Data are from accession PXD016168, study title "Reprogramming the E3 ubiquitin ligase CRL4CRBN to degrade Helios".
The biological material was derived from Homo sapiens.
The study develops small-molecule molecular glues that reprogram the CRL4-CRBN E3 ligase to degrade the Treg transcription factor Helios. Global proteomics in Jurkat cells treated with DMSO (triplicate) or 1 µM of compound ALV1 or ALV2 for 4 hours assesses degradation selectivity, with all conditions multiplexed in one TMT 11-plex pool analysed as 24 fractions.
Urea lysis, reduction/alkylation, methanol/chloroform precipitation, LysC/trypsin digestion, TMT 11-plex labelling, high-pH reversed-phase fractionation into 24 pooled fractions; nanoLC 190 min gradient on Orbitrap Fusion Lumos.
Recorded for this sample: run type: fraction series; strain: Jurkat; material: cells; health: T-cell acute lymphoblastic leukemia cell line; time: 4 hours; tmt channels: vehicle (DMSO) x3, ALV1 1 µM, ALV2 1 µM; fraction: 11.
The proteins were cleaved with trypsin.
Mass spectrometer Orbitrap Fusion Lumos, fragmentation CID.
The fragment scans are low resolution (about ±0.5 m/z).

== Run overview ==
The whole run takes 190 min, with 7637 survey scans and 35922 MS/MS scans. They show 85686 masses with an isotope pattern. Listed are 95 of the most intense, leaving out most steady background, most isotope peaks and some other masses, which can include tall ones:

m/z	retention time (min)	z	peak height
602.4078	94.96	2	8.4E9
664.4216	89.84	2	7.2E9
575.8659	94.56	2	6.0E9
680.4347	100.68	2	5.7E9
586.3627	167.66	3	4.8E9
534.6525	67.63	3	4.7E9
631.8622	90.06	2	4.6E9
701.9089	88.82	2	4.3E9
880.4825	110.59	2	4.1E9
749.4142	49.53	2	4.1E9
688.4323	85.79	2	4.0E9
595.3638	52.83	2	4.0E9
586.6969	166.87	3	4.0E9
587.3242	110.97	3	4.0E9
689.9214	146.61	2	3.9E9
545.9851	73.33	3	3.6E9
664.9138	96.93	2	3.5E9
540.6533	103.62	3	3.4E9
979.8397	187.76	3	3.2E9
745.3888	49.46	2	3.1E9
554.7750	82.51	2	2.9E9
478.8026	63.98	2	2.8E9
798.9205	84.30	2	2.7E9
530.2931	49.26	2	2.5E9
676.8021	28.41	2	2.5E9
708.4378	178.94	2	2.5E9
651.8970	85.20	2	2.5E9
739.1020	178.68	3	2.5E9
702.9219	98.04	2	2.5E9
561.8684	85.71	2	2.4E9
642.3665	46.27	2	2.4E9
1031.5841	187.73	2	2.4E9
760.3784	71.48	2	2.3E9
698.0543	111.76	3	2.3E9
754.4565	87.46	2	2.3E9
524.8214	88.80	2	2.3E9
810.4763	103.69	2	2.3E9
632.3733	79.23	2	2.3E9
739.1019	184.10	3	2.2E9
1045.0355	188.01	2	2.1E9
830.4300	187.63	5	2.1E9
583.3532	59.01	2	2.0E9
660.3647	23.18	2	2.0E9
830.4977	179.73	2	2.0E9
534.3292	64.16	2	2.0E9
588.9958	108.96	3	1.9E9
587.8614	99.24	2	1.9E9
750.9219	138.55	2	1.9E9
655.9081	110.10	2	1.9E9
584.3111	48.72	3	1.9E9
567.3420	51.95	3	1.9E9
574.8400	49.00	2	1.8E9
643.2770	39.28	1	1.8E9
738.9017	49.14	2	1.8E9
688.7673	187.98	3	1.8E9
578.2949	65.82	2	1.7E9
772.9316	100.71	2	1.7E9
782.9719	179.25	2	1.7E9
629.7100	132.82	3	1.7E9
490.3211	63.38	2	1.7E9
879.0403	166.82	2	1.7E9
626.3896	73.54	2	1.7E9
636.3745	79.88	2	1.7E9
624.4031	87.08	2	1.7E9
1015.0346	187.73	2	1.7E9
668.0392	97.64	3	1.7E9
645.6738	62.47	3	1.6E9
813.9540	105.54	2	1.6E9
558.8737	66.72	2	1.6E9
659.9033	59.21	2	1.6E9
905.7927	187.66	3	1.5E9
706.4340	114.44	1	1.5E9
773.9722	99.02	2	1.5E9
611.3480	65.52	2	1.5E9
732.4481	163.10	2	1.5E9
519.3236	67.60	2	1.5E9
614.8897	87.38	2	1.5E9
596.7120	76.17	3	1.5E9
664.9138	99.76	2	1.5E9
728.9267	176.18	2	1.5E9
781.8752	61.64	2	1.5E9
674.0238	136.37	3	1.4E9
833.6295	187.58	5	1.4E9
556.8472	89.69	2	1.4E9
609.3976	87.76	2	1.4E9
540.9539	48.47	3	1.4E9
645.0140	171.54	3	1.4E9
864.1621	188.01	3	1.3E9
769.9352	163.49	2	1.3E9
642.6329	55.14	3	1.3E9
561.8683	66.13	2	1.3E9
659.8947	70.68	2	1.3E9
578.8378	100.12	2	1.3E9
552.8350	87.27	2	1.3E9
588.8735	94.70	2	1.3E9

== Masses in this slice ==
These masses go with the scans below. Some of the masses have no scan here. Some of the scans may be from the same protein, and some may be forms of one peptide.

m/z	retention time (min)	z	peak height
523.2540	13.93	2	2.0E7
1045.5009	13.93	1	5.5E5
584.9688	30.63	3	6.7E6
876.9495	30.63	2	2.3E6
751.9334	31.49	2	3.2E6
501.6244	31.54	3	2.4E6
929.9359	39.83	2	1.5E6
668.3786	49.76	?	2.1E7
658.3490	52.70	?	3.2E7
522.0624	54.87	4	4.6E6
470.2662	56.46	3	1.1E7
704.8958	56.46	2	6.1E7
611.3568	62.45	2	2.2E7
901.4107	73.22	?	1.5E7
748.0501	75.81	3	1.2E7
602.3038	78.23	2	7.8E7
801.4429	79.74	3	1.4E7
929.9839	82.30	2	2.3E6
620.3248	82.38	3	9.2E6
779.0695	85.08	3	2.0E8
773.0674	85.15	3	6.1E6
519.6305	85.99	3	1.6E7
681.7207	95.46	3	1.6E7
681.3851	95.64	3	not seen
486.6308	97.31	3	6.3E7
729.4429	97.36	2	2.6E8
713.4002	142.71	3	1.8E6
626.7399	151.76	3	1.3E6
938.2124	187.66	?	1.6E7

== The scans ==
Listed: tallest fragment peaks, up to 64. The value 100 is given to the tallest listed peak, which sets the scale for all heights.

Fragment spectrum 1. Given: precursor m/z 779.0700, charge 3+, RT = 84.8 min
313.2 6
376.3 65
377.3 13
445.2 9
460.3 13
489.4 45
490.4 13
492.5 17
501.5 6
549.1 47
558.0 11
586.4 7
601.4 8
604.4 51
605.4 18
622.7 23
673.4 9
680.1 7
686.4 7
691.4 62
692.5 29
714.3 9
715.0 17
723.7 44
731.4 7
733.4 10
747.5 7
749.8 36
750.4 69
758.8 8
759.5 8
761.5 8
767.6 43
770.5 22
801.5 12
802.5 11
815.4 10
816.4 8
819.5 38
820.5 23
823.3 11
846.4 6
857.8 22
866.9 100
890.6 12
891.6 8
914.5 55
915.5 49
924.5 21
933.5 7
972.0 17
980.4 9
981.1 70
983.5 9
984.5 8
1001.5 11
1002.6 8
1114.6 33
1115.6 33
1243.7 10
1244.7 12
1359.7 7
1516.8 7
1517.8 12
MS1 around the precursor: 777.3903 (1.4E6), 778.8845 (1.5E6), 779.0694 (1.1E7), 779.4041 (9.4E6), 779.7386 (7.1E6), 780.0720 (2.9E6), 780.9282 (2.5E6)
Ion assignments:
866.9: b14++
376.3: y1+
691.4: y4+
914.5: b6+
604.4: y3+
549.1: b8-H2O++
489.4: y2+
723.7: b11++
819.5: y5+
749.8: b12-H2O++
1114.6: b8+
692.5: y4+ M+1
820.5: y5+ M+1
622.7: b9++
605.4: y3+ M+1
460.3: b2+
377.3: y1+ M+1
490.4: y2+ M+1
801.5: y5-H2O+
890.6: y6+
823.3: b13++
1001.5: b7+
558.0: b8++
815.4: b5+
1243.7: b9+
983.5: b7-H2O+
714.3: b11-H2O++
673.4: y4-H2O+
980.4: b16++
891.6: y6+ M+1
758.8: b12++
1002.6: b7+ M+1
1516.8: b12+
586.4: y3-H2O+
680.1: b10++
686.4: b4+
501.5: b7++
Top candidate: [TMT6plex]-TEPEEVSIEDSAQSDLK[TMT6plex] [firm]
Source protein: Gamma-interferon-inducible protein 16 (IFI16, Q16666)

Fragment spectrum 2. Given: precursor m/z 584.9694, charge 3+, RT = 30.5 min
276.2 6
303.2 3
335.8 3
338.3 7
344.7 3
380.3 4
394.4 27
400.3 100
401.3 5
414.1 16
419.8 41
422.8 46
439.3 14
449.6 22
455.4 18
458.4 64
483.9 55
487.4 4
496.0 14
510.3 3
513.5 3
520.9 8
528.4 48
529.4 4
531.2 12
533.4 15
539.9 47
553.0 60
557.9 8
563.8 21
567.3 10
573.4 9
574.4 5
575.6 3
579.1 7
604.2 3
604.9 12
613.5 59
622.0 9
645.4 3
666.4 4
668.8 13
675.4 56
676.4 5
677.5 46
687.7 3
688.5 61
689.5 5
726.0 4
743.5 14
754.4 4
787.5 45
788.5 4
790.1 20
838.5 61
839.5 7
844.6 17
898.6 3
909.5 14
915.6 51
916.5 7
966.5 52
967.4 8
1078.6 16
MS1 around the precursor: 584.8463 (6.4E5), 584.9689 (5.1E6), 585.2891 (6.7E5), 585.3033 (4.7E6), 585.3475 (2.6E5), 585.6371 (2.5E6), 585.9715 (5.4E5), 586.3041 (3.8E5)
Ion assignments:
400.3: y4+ or b2+
458.4: b8++
838.5: y7+
688.5: b5+
613.5: b10++
675.4: y6+
483.9: y9++
966.5: y9+
915.6: b8+
528.4: y5+
539.9: b9++
422.8: b7++
677.5: y13++ or b11++
787.5: b6+
419.8: y7++
394.4: b6++
449.6: b8-H2O++
790.1: b14++
455.4: y8++
844.6: b7+
1078.6: b9+
533.4: y10++
909.5: y8+
967.4: y9+ M+1
839.5: y7+ M+1
916.5: b8+ M+1
338.3: y6++
676.4: y6+ M+1
689.5: b5+ M+1
754.4: b13++
726.0: b12++
487.4: b3+
788.5: b6+ M+1
529.4: y5+ M+1
303.2: y3+
510.3: y5-H2O+
Top candidate: [TMT6plex]-AVSSNVGAYM[Oxidation]QPGAR [firm]
Source protein: Tuftelin-interacting protein 11 (TFIP11, Q9UBB9)

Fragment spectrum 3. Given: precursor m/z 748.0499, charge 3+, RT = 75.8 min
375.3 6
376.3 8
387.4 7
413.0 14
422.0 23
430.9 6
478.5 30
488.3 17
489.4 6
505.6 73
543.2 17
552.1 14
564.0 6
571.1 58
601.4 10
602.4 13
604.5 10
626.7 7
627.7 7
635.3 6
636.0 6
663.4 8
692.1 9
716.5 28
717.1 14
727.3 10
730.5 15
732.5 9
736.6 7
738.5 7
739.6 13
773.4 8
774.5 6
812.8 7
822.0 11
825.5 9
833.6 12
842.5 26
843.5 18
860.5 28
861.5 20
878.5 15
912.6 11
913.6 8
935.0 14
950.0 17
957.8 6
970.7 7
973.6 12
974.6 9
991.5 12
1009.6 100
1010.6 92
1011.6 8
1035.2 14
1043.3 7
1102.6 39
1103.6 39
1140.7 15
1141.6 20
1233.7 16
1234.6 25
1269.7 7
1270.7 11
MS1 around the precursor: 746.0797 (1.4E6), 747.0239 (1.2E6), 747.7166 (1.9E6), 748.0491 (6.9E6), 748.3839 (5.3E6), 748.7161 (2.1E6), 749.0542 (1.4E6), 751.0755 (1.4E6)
Ion assignments:
1009.6: y9+
505.6: y9++
571.1: y10++
1102.6: b9+
860.5: b7+
716.5: b5+
842.5: b7-H2O+
488.3: y4+
1233.7: b10+
1140.7: y10+
552.1: b9++
602.4: b4+
991.5: y9-H2O+
973.6: b8+
912.6: y8+
601.4: y5+
692.1: y12++
974.6: b8+ M+1
825.5: y7+
773.4: b6+
913.6: y8+ M+1
738.5: y6+
1269.7: y11+
375.3: y3+
957.8: y18++
635.3: y11++
489.4: y4+ M+1
Top candidate: [TMT6plex]-VSGENGSLEMPSSHILAER [firm]
Source protein: Zinc fingers and homeoboxes protein 3 (ZHX3, Q9H4I2)

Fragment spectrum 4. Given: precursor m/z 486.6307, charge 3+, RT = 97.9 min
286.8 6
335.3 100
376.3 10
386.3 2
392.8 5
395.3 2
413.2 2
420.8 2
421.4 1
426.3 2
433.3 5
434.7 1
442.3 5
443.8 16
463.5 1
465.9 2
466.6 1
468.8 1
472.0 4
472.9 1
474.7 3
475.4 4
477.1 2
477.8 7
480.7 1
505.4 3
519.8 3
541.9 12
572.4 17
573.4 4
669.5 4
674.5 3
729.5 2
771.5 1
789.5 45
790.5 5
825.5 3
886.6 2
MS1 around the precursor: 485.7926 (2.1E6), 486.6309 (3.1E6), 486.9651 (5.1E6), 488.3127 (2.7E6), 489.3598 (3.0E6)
Ion assignments:
335.3: y4++
789.5: b5+
572.4: y3+
541.9: b8++
376.3: y1+
286.8: y3++
790.5: b5+ M+1
392.8: y5++
669.5: y4+
475.4: y2+
674.5: b4+
386.3: b5-H2O++
Top candidate: [TMT6plex]-PVFTDPPVK[TMT6plex] [firm]
Source protein: Peptidyl-prolyl cis-trans isomerase NIMA-interacting 4 (PIN4, Q9Y237)

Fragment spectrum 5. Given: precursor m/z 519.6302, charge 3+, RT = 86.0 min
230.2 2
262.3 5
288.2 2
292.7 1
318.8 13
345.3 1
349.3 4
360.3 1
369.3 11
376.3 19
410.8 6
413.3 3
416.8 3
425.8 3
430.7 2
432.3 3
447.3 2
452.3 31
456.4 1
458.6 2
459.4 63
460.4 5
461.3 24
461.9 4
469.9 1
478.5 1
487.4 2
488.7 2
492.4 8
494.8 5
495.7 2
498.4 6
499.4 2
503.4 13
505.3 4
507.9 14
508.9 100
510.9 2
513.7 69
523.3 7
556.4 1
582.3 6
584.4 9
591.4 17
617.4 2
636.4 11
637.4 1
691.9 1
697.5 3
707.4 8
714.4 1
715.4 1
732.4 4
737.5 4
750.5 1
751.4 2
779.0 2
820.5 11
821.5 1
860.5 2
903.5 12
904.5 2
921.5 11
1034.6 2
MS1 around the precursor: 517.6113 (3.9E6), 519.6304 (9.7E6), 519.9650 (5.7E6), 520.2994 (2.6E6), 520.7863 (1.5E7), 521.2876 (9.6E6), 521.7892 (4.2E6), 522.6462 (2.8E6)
Ion assignments:
508.9: b7-H2O++
513.7: prec-H2O+++
452.3: b6-H2O++
461.3: b6++
376.3: y1+
591.4: b8++
318.8: y3++
903.5: b6-H2O+
921.5: b6+
636.4: y3+
820.5: b5+
369.3: y4++
707.4: b4+
523.3: y2+
410.8: b5++
582.3: b8-H2O++
262.3: y2++
737.5: y4+
505.3: y2-H2O+
425.8: y5++
416.8: y5-H2O++
1034.6: b7+
904.5: b6-H2O+ M+1
821.5: b5+ M+1
637.4: y3+ M+1
Top candidate: [TMT6plex]-NYAELTIM[Oxidation]K[TMT6plex] [firm]
Source protein: CLIP-associating protein 1 (CLASP1, Q7Z460)

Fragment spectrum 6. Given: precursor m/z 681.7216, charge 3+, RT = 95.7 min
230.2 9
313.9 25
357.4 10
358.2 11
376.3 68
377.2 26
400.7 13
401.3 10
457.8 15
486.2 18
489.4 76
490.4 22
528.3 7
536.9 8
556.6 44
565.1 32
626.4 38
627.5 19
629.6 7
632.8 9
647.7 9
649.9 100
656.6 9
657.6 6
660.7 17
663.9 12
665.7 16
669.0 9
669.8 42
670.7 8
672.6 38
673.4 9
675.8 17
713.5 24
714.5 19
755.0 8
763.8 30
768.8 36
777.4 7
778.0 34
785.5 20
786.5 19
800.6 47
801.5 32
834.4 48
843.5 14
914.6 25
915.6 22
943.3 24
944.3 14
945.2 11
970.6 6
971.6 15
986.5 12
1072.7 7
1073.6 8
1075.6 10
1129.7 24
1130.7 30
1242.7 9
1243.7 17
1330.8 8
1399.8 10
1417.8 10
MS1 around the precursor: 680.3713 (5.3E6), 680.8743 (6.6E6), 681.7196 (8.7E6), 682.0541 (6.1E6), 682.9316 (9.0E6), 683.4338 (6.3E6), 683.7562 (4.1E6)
Ion assignments:
489.4: y2+
376.3: y1+
834.4: b13++
800.6: y5+
672.6: b3+
626.4: y3+
565.1: y9++
914.6: b5+
313.9: y3++
1129.7: b8+
713.5: y4+
490.4: y2+ M+1
785.5: b4+
627.5: y3+ M+1
486.2: y7++
675.8: prec-H2O+++
665.7: b10++
971.6: b6+
400.7: y5++
357.4: y4++
1242.7: b9+
656.6: b10-H2O++
673.4: b3+ M+1
1072.7: b7+
777.4: b12++
629.6: y10++
970.6: y7+
Top candidate: [TMT6plex]-QWQIEGTGISSHLK[TMT6plex] at M+1 [firm]
Source protein: Ubiquitin carboxyl-terminal hydrolase 34 (USP34, Q70CQ2)

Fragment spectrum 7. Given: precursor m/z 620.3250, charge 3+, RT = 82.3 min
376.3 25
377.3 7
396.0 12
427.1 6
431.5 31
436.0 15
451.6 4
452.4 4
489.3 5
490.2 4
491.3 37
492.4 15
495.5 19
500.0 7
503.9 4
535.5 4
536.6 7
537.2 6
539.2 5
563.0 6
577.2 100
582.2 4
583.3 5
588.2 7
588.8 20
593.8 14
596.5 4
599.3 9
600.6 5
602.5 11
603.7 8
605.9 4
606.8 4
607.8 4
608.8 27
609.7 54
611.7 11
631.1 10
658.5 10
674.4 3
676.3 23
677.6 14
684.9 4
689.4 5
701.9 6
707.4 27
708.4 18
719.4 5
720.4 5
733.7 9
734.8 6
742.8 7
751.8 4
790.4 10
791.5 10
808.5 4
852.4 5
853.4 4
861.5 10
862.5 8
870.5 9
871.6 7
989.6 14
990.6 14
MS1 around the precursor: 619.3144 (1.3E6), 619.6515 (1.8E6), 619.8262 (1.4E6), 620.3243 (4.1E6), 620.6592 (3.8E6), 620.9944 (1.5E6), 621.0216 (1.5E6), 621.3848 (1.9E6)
Ion assignments:
577.2: b8++
491.3: y2+ or b2+
431.5: b6++
707.4: y4+
376.3: y1+
495.5: b7++
436.0: y5++
989.6: b7+
790.4: b5+
861.5: b6+
870.5: y5+
500.0: y6++
719.4: b4+
689.4: y4-H2O+
535.5: y7++
Top candidate: [TMT6plex]-FNEVAAQYSEDK[TMT6plex] [firm]
Source protein: Peptidyl-prolyl cis-trans isomerase NIMA-interacting 4 (PIN4, Q9Y237)

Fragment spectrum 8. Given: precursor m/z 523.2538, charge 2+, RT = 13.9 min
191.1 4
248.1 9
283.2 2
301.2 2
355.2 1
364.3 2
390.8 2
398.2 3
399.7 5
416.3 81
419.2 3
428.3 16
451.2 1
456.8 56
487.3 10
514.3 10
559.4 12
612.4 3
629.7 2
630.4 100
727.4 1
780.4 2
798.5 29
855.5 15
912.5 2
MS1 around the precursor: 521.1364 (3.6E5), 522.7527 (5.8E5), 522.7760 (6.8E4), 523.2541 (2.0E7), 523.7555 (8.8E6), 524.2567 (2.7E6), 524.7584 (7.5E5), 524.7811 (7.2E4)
Ion assignments:
630.4: b4+
416.3: y5+
798.5: b6+
855.5: b7+
559.4: b3+
487.3: y6+
514.3: prec-H2O++
248.1: y3+
191.1: y2+
398.2: y5-H2O+
612.4: b4-H2O+
301.2: y4-H2O+
912.5: b8+
727.4: b5+
Top candidate: [TMT6plex]-EAEAPAGGD [firm]
Source protein: Charged multivesicular body protein 7 (CHMP7, Q8WUX9)

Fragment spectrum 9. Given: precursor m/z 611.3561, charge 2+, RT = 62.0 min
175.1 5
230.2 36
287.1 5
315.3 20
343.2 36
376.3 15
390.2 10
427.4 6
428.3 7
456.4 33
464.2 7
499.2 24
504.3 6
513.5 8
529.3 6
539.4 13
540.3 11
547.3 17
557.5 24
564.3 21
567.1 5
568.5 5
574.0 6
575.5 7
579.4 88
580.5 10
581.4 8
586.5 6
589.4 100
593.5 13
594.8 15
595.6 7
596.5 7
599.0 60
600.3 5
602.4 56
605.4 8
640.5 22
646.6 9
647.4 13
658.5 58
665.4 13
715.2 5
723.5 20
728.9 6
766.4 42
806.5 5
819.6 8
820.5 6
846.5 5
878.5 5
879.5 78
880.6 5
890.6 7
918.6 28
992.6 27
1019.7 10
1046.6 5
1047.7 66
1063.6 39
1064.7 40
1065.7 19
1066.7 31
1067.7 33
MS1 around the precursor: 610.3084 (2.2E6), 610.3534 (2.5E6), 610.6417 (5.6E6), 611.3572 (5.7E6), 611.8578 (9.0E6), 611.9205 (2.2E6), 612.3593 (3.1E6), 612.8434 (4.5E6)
Ion assignments:
879.5: y7+
1047.7: b7+
658.5: b4+
602.4: prec-H2O++
766.4: y6+
343.2: b1+
456.4: b2+
918.6: b6+
557.5: b3+
640.5: b4-H2O+
564.3: y4+
315.3: a1+
547.3: y4-NH3+
665.4: y5+
647.4: y5-H2O+
539.4: b3-H2O+
428.3: a2+
890.6: a6+
529.3: a3+
287.1: y2-NH3+
175.1: y1+
880.6: y7+ M+1
Top candidate: [TMT6plex]-LLTTPYER [firm]
Source protein: Decapping and exoribonuclease protein (DXO, O77932)

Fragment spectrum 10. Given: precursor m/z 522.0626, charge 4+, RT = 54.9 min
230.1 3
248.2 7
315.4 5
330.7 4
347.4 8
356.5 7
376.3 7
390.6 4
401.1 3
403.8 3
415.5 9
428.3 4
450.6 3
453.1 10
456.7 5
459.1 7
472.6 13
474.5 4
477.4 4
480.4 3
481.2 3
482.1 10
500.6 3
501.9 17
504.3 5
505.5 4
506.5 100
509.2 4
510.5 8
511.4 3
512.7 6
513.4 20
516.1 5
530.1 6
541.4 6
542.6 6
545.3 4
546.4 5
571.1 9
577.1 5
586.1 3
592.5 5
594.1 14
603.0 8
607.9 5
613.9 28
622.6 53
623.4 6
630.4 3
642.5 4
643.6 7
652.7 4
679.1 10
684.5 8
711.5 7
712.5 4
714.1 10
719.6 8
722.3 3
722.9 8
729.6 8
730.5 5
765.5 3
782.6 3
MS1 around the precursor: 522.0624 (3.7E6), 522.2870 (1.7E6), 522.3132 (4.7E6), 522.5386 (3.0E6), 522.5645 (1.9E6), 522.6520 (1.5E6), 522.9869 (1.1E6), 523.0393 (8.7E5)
Ion assignments: -
Top candidate: not identified

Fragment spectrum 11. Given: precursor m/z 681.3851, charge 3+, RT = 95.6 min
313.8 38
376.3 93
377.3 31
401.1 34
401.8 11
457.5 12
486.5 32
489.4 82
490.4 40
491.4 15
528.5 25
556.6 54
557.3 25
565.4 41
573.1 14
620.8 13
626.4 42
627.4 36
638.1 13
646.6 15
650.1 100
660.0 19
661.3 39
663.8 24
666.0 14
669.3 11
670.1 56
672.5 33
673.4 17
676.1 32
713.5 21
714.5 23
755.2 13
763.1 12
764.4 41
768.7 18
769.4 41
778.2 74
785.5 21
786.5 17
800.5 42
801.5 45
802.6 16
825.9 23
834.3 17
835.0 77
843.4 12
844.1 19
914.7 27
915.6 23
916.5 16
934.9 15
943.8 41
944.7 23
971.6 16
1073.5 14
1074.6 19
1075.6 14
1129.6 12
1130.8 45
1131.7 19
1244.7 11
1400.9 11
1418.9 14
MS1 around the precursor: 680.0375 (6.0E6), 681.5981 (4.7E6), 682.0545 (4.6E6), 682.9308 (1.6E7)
Ion assignments:
376.3: y1+
489.4: y2+
800.5: y5+
626.4: y3+
313.8: y3++
401.1: y5++
672.5: b3+
377.3: y1+ M+1
914.7: b5+
713.5: y4+
785.5: b4+
673.4: b3+ M+1
834.3: b13++ or y13-H2O++
971.6: b6+
457.5: y6++
843.4: y13++
1129.6: b8+
Top candidate: [TMT6plex]-QWQIEGTGISSHLK[TMT6plex] [firm]
Source protein: Ubiquitin carboxyl-terminal hydrolase 34 (USP34, Q70CQ2)

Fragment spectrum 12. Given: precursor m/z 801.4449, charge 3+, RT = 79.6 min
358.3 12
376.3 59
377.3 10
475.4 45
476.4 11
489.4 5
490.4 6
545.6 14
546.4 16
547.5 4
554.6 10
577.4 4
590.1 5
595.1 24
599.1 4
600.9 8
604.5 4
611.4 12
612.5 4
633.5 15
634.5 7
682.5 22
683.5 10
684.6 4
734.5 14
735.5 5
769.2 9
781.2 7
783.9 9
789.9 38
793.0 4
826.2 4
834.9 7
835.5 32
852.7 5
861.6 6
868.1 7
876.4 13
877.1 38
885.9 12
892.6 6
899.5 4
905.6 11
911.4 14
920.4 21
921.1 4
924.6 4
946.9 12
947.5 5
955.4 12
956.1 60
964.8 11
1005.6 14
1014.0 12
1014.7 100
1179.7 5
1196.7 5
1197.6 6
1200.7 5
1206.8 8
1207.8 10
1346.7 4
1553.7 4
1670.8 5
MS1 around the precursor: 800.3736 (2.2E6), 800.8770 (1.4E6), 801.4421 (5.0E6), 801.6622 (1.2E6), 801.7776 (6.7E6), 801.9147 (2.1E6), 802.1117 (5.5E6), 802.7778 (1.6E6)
Ion assignments:
376.3: y1+
475.4: y2+
835.5: y6+
595.1: b10-H2O++
682.5: b5+
546.4: y3+
633.5: y4+
734.5: y5+
545.6: b9-H2O++
611.4: b4+
1014.0: b18++ or y18-H2O++
885.9: b15++
358.3: b1+
955.4: b17-H2O++
476.4: y2+ M+1
964.8: b17++
683.5: b5+ M+1
377.3: y1+ M+1
554.6: b9++
1206.8: b10+
634.5: y4+ M+1
892.6: b7+
1196.7: y9+
590.1: y9-H2O++
735.5: y5+ M+1
1179.7: y9-NH3+
612.5: b4+ M+1
547.5: y3+ M+1
599.1: y9++
Top candidate: [TMT6plex]-QPGVAPINTVC[Carbamidomethyl]SNTTSAVK[TMT6plex] [firm]
Source protein: Zinc fingers and homeoboxes protein 3 (ZHX3, Q9H4I2)

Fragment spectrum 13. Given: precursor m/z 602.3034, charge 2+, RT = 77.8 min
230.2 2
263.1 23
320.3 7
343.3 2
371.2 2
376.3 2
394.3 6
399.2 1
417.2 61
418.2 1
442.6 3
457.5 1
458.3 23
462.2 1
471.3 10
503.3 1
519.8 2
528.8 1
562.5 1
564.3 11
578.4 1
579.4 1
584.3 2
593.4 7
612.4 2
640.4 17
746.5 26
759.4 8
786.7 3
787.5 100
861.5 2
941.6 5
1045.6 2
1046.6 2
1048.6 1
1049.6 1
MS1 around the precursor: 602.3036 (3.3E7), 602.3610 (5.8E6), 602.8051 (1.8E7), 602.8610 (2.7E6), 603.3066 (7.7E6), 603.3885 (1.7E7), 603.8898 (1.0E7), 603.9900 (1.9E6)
Ion assignments:
787.5: b5+
417.2: y4+
263.1: y2+
640.4: b4+
564.3: y5+
471.3: b7++
759.4: a5+
320.3: y3+
593.4: prec-H2O++
394.3: b5++
941.6: b7+
519.8: b8++
418.2: y4+ M+1
Top candidate: [TMT6plex]-EGSHFPGPF [firm]
Source protein: Gamma-interferon-inducible protein 16 (IFI16, Q16666)

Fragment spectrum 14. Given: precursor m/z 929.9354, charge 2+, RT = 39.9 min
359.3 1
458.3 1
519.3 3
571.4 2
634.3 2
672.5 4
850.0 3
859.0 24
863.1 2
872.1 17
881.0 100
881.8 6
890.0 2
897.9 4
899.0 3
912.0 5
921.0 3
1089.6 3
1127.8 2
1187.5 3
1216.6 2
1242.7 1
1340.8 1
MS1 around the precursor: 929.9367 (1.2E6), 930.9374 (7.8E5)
Ion assignments:
881.0: prec-H3PO4++
672.5: b4+
1187.5: y10+
921.0: prec-H2O++
1089.6: y10-H3PO4+
519.3: y4+
634.3: y5+
571.4: b3+
1127.8: b9-H3PO4+
1340.8: b10+
359.3: b1+
458.3: b2+
1242.7: b10-H3PO4+
Top candidate: [TMT6plex]-EVLTPTS[Phospho]TSDNETR [tentative]; alternatively [TMT6plex]-EVLTPTSTS[Phospho]DNETR [speculative]; alternatively [TMT6plex]-EVLTPT[Phospho]STSDNETR [speculative]; alternatively [TMT6plex]-EVLTPTST[Phospho]SDNETR [speculative]
The doubt is over which residue is modified.
Source protein: Ubiquitin carboxyl-terminal hydrolase 34 (USP34, Q70CQ2)

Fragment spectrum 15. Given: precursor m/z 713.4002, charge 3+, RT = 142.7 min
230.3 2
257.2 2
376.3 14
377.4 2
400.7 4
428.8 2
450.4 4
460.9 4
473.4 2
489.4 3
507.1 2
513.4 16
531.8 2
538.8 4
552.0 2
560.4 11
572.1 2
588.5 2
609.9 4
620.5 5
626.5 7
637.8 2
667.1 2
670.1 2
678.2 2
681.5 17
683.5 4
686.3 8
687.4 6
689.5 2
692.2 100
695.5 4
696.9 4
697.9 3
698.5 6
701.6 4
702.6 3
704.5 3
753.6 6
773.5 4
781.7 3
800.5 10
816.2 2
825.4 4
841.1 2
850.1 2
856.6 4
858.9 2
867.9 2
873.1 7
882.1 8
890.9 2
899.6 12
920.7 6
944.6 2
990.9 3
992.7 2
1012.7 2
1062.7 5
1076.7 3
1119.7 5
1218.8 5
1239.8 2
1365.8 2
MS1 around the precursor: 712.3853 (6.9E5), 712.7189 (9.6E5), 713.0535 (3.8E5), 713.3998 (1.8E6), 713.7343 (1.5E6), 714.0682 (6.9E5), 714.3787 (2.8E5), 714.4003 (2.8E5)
Ion assignments:
513.4: y2+
376.3: y1+
899.6: b7+
560.4: b9++
800.5: b6+
882.1: b14++
873.1: b14-H2O++
626.5: y3+
920.7: y5+
1218.8: b10+
1119.7: b9+
620.5: y8++
1062.7: b8+
609.9: b10++
538.8: y7++
450.4: b7++
773.5: y4+
460.9: y5++
683.5: b11++
1076.7: y7+
1239.8: y8+
531.8: b8++
377.4: y1+ M+1
1365.8: b11+
Top candidate: [TMT6plex]-QASGNIVYGVFM[Oxidation]LHK[TMT6plex] [firm]
Source protein: Gamma-interferon-inducible protein 16 (IFI16, Q16666)

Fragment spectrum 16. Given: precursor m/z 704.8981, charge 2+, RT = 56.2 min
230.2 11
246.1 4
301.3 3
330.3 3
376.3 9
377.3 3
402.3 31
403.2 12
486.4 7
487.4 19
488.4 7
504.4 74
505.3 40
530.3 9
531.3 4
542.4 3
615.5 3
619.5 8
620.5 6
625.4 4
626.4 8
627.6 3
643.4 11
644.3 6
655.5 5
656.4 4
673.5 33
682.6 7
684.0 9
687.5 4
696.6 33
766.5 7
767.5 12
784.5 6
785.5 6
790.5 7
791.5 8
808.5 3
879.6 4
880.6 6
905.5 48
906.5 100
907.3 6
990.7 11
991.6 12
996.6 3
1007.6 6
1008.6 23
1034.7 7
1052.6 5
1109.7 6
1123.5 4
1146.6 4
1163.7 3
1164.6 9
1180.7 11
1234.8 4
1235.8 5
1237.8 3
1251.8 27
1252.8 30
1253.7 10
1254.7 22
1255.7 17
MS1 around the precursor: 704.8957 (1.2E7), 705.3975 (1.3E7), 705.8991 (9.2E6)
Ion assignments:
504.4: y2+
905.5: b6+
402.3: b2+
487.4: y2-NH3+
403.2: b2+ M+1
990.7: y6-NH3+
643.4: b4+
530.3: b3+
376.3: y1+
619.5: y3+
626.4: b4-NH3+
766.5: y4+
486.4: y2-H2O+
488.4: y2-NH3+ M+1
790.5: b5+
1007.6: y6+
879.6: y5+
625.4: b4-H2O+
615.5: a4+
377.3: y1+ M+1
627.6: b4-NH3+ M+1
Top candidate: [TMT6plex]-GDQLFDQK[TMT6plex] [firm]
Source protein: Transcription termination factor 2 (TTF2, Q9UNY4)

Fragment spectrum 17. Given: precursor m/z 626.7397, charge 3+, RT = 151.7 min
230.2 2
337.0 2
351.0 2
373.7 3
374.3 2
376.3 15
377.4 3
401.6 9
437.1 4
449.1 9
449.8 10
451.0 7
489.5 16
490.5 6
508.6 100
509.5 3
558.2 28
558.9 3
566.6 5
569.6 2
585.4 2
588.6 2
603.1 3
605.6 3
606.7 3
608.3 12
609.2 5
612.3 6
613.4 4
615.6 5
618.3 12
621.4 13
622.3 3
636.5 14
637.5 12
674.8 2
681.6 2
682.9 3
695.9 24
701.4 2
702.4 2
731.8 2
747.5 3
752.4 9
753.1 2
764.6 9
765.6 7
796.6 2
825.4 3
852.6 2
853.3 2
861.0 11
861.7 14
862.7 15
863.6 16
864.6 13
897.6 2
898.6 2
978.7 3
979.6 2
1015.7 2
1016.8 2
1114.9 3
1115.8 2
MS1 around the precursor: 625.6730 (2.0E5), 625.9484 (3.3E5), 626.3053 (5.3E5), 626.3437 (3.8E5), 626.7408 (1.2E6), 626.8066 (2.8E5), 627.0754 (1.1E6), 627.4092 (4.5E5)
Ion assignments:
508.6: b5++
558.2: b6++
695.9: b8++
863.6: y5+
489.5: y2+
376.3: y1+
636.5: y3+
752.4: b9++
764.6: y4+
401.6: b3++
490.5: y2+ M+1
377.4: y1+ M+1
978.7: y6+
747.5: y4-NH3+
1114.9: b6+
979.6: y6+ M+1
1015.7: b5+
Top candidate: [TMT6plex]-K[TMT6plex]LTVDVQFLK[TMT6plex] [firm]
Source protein: N-acylethanolamine-hydrolyzing acid amidase (NAAA, Q02083)

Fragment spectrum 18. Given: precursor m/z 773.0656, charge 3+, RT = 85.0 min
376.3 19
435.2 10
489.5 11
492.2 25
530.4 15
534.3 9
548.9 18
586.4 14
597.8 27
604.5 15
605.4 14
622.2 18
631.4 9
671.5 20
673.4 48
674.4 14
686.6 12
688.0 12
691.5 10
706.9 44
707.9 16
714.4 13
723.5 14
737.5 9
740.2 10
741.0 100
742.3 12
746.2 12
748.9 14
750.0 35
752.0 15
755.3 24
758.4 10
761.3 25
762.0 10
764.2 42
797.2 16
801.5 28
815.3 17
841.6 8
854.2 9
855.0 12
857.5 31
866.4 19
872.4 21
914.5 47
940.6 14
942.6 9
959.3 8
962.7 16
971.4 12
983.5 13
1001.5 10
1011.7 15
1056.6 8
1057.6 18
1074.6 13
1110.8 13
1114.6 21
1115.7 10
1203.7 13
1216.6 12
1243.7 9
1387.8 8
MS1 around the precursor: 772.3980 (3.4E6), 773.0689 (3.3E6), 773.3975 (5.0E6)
Compared with scan 1, the neutral mass is about 18.01 Da lighter. The peaks in common include scan 1's b6+, b7+, b8+, b9+, b11++, y1+ and y2+. Moved by the same mass, divided by the ion's charge: scan 1's b16++ to 971.4, y3+ to 586.4, y4+ to 673.4, y5+ to 801.5.
Ion assignments:
673.4: y4+
914.5: b6+
750.0: b12-H2O++
857.5: b14-H2O++
801.5: y5+
1114.6: b8+
866.4: b14++
376.3: y1+
548.9: b8-H2O++
1057.6: y8-NH3+
752.0: y12++
723.5: b11++
674.4: y4+ M+1
586.4: y3+
714.4: b11-H2O++
1074.6: y8+
983.5: b7-H2O+
1203.7: y9+
971.4: b16++
489.5: y2+
1001.5: b7+
1115.7: b8+ M+1
942.6: y7-NH3+
1243.7: b9+
1056.6: y8-H2O+
Top candidate: [TMT6plex]-TEPEEVSIEDSAQSD[Dehydrated]LK[TMT6plex] [tentative]; alternatively [TMT6plex]-TEPEEVSIEDSAQS[Dehydrated]DLK[TMT6plex] [speculative]
The doubt is over which residue is modified.
Source protein: Gamma-interferon-inducible protein 16 (IFI16, Q16666)

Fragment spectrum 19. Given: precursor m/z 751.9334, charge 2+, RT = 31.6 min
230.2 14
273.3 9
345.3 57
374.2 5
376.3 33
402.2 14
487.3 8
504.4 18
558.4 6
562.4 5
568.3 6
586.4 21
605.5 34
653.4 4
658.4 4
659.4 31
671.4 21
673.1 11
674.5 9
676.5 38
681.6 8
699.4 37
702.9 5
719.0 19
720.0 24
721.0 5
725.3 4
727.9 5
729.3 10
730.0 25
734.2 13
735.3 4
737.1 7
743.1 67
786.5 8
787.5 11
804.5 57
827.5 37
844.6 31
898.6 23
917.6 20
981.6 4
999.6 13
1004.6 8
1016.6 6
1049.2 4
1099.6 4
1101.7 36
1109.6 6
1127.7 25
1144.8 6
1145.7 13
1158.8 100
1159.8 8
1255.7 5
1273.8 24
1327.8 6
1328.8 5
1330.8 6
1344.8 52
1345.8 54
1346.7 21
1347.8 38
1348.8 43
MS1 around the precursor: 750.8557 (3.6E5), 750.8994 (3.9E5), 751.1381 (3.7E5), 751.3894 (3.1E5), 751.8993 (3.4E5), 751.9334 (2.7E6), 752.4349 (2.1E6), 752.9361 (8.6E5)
Ion assignments:
1158.8: y9+
743.1: prec-H2O++
804.5: y5+
345.3: b1+
676.5: y4+
699.4: b5+
827.5: b6+
1101.7: y8+
605.5: y3+
376.3: y1+
1127.7: b9+
898.6: b7+
671.4: a5+
586.4: b4+
917.6: y6+
504.4: y2+
402.2: b2+
999.6: b8+
787.5: y5-NH3+
1004.6: y7+
681.6: b5-H2O+
786.5: y5-H2O+
487.3: y2-NH3+
1159.8: y9+ M+1
568.3: b4-H2O+
558.4: a4+
1109.6: b9-H2O+
374.2: a2+
981.6: b8-H2O+
658.4: y4-H2O+
1099.6: a9+
Top candidate: [TMT6plex]-DGPSIQATQK[TMT6plex] [firm]
Source protein: Transcription termination factor 2 (TTF2, Q9UNY4)

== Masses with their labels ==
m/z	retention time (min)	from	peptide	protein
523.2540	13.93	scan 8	[TMT6plex]-EAEAPAGGD	CHMP7
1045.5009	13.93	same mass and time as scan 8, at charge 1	[TMT6plex]-EAEAPAGGD	CHMP7
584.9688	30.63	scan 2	[TMT6plex]-AVSSNVGAYM[Oxidation]QPGAR	TFIP11
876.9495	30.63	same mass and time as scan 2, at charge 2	[TMT6plex]-AVSSNVGAYM[Oxidation]QPGAR	TFIP11
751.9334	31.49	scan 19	[TMT6plex]-DGPSIQATQK[TMT6plex]	TTF2
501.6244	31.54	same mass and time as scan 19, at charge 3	[TMT6plex]-DGPSIQATQK[TMT6plex]	TTF2
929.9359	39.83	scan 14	[TMT6plex]-EVLTPTS[Phospho]TSDNETR (site uncertain)	USP34
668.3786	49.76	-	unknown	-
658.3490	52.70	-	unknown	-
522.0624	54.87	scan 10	unknown	-
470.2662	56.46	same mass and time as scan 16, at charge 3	[TMT6plex]-GDQLFDQK[TMT6plex]	TTF2
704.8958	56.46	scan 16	[TMT6plex]-GDQLFDQK[TMT6plex]	TTF2
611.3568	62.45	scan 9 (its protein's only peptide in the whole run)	[TMT6plex]-LLTTPYER	DXO (rests on one peptide)
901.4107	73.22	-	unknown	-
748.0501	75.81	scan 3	[TMT6plex]-VSGENGSLEMPSSHILAER	ZHX3
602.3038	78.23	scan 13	[TMT6plex]-EGSHFPGPF	IFI16
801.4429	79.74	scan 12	[TMT6plex]-QPGVAPINTVC[Carbamidomethyl]SNTTSAVK[TMT6plex]	ZHX3
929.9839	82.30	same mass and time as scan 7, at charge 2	[TMT6plex]-FNEVAAQYSEDK[TMT6plex]	PIN4
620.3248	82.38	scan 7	[TMT6plex]-FNEVAAQYSEDK[TMT6plex]	PIN4
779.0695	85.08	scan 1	[TMT6plex]-TEPEEVSIEDSAQSDLK[TMT6plex]	IFI16
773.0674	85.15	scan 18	[TMT6plex]-TEPEEVSIEDSAQSD[Dehydrated]LK[TMT6plex] (site uncertain)	IFI16
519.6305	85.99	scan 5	[TMT6plex]-NYAELTIM[Oxidation]K[TMT6plex]	CLASP1
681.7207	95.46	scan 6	[TMT6plex]-QWQIEGTGISSHLK[TMT6plex] at M+1	USP34
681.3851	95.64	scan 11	[TMT6plex]-QWQIEGTGISSHLK[TMT6plex]	USP34
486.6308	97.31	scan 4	[TMT6plex]-PVFTDPPVK[TMT6plex]	PIN4
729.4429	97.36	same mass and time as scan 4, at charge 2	[TMT6plex]-PVFTDPPVK[TMT6plex]	PIN4
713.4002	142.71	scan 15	[TMT6plex]-QASGNIVYGVFM[Oxidation]LHK[TMT6plex]	IFI16
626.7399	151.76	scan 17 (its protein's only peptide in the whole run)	[TMT6plex]-K[TMT6plex]LTVDVQFLK[TMT6plex]	NAAA (rests on one peptide)
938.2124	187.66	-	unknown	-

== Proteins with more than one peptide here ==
- Scans 1, 13, 15 and 18: 3 peptides of Gamma-interferon-inducible protein 16 (IFI16, Q16666). These scans cover residues 310-324, 463-471 and 562-578 of its 785 residues.
- Scans 3 and 12: 2 peptides of Zinc fingers and homeoboxes protein 3 (ZHX3, Q9H4I2). These scans cover residues 453-471 and 702-720 of its 956 residues.
- Scans 4 and 7: 2 peptides of Peptidyl-prolyl cis-trans isomerase NIMA-interacting 4 (PIN4, Q9Y237). These scans cover residues 64-75 and 109-117 of its 131 residues.
- Scans 6, 11 and 14: 2 peptides of Ubiquitin carboxyl-terminal hydrolase 34 (USP34, Q70CQ2). These scans cover residues 1188-1201 and 3378-3391 of its 3546 residues.
- Scans 16 and 19: 2 peptides of Transcription termination factor 2 (TTF2, Q9UNY4). These scans cover residues 159-166 and 297-306 of its 1162 residues.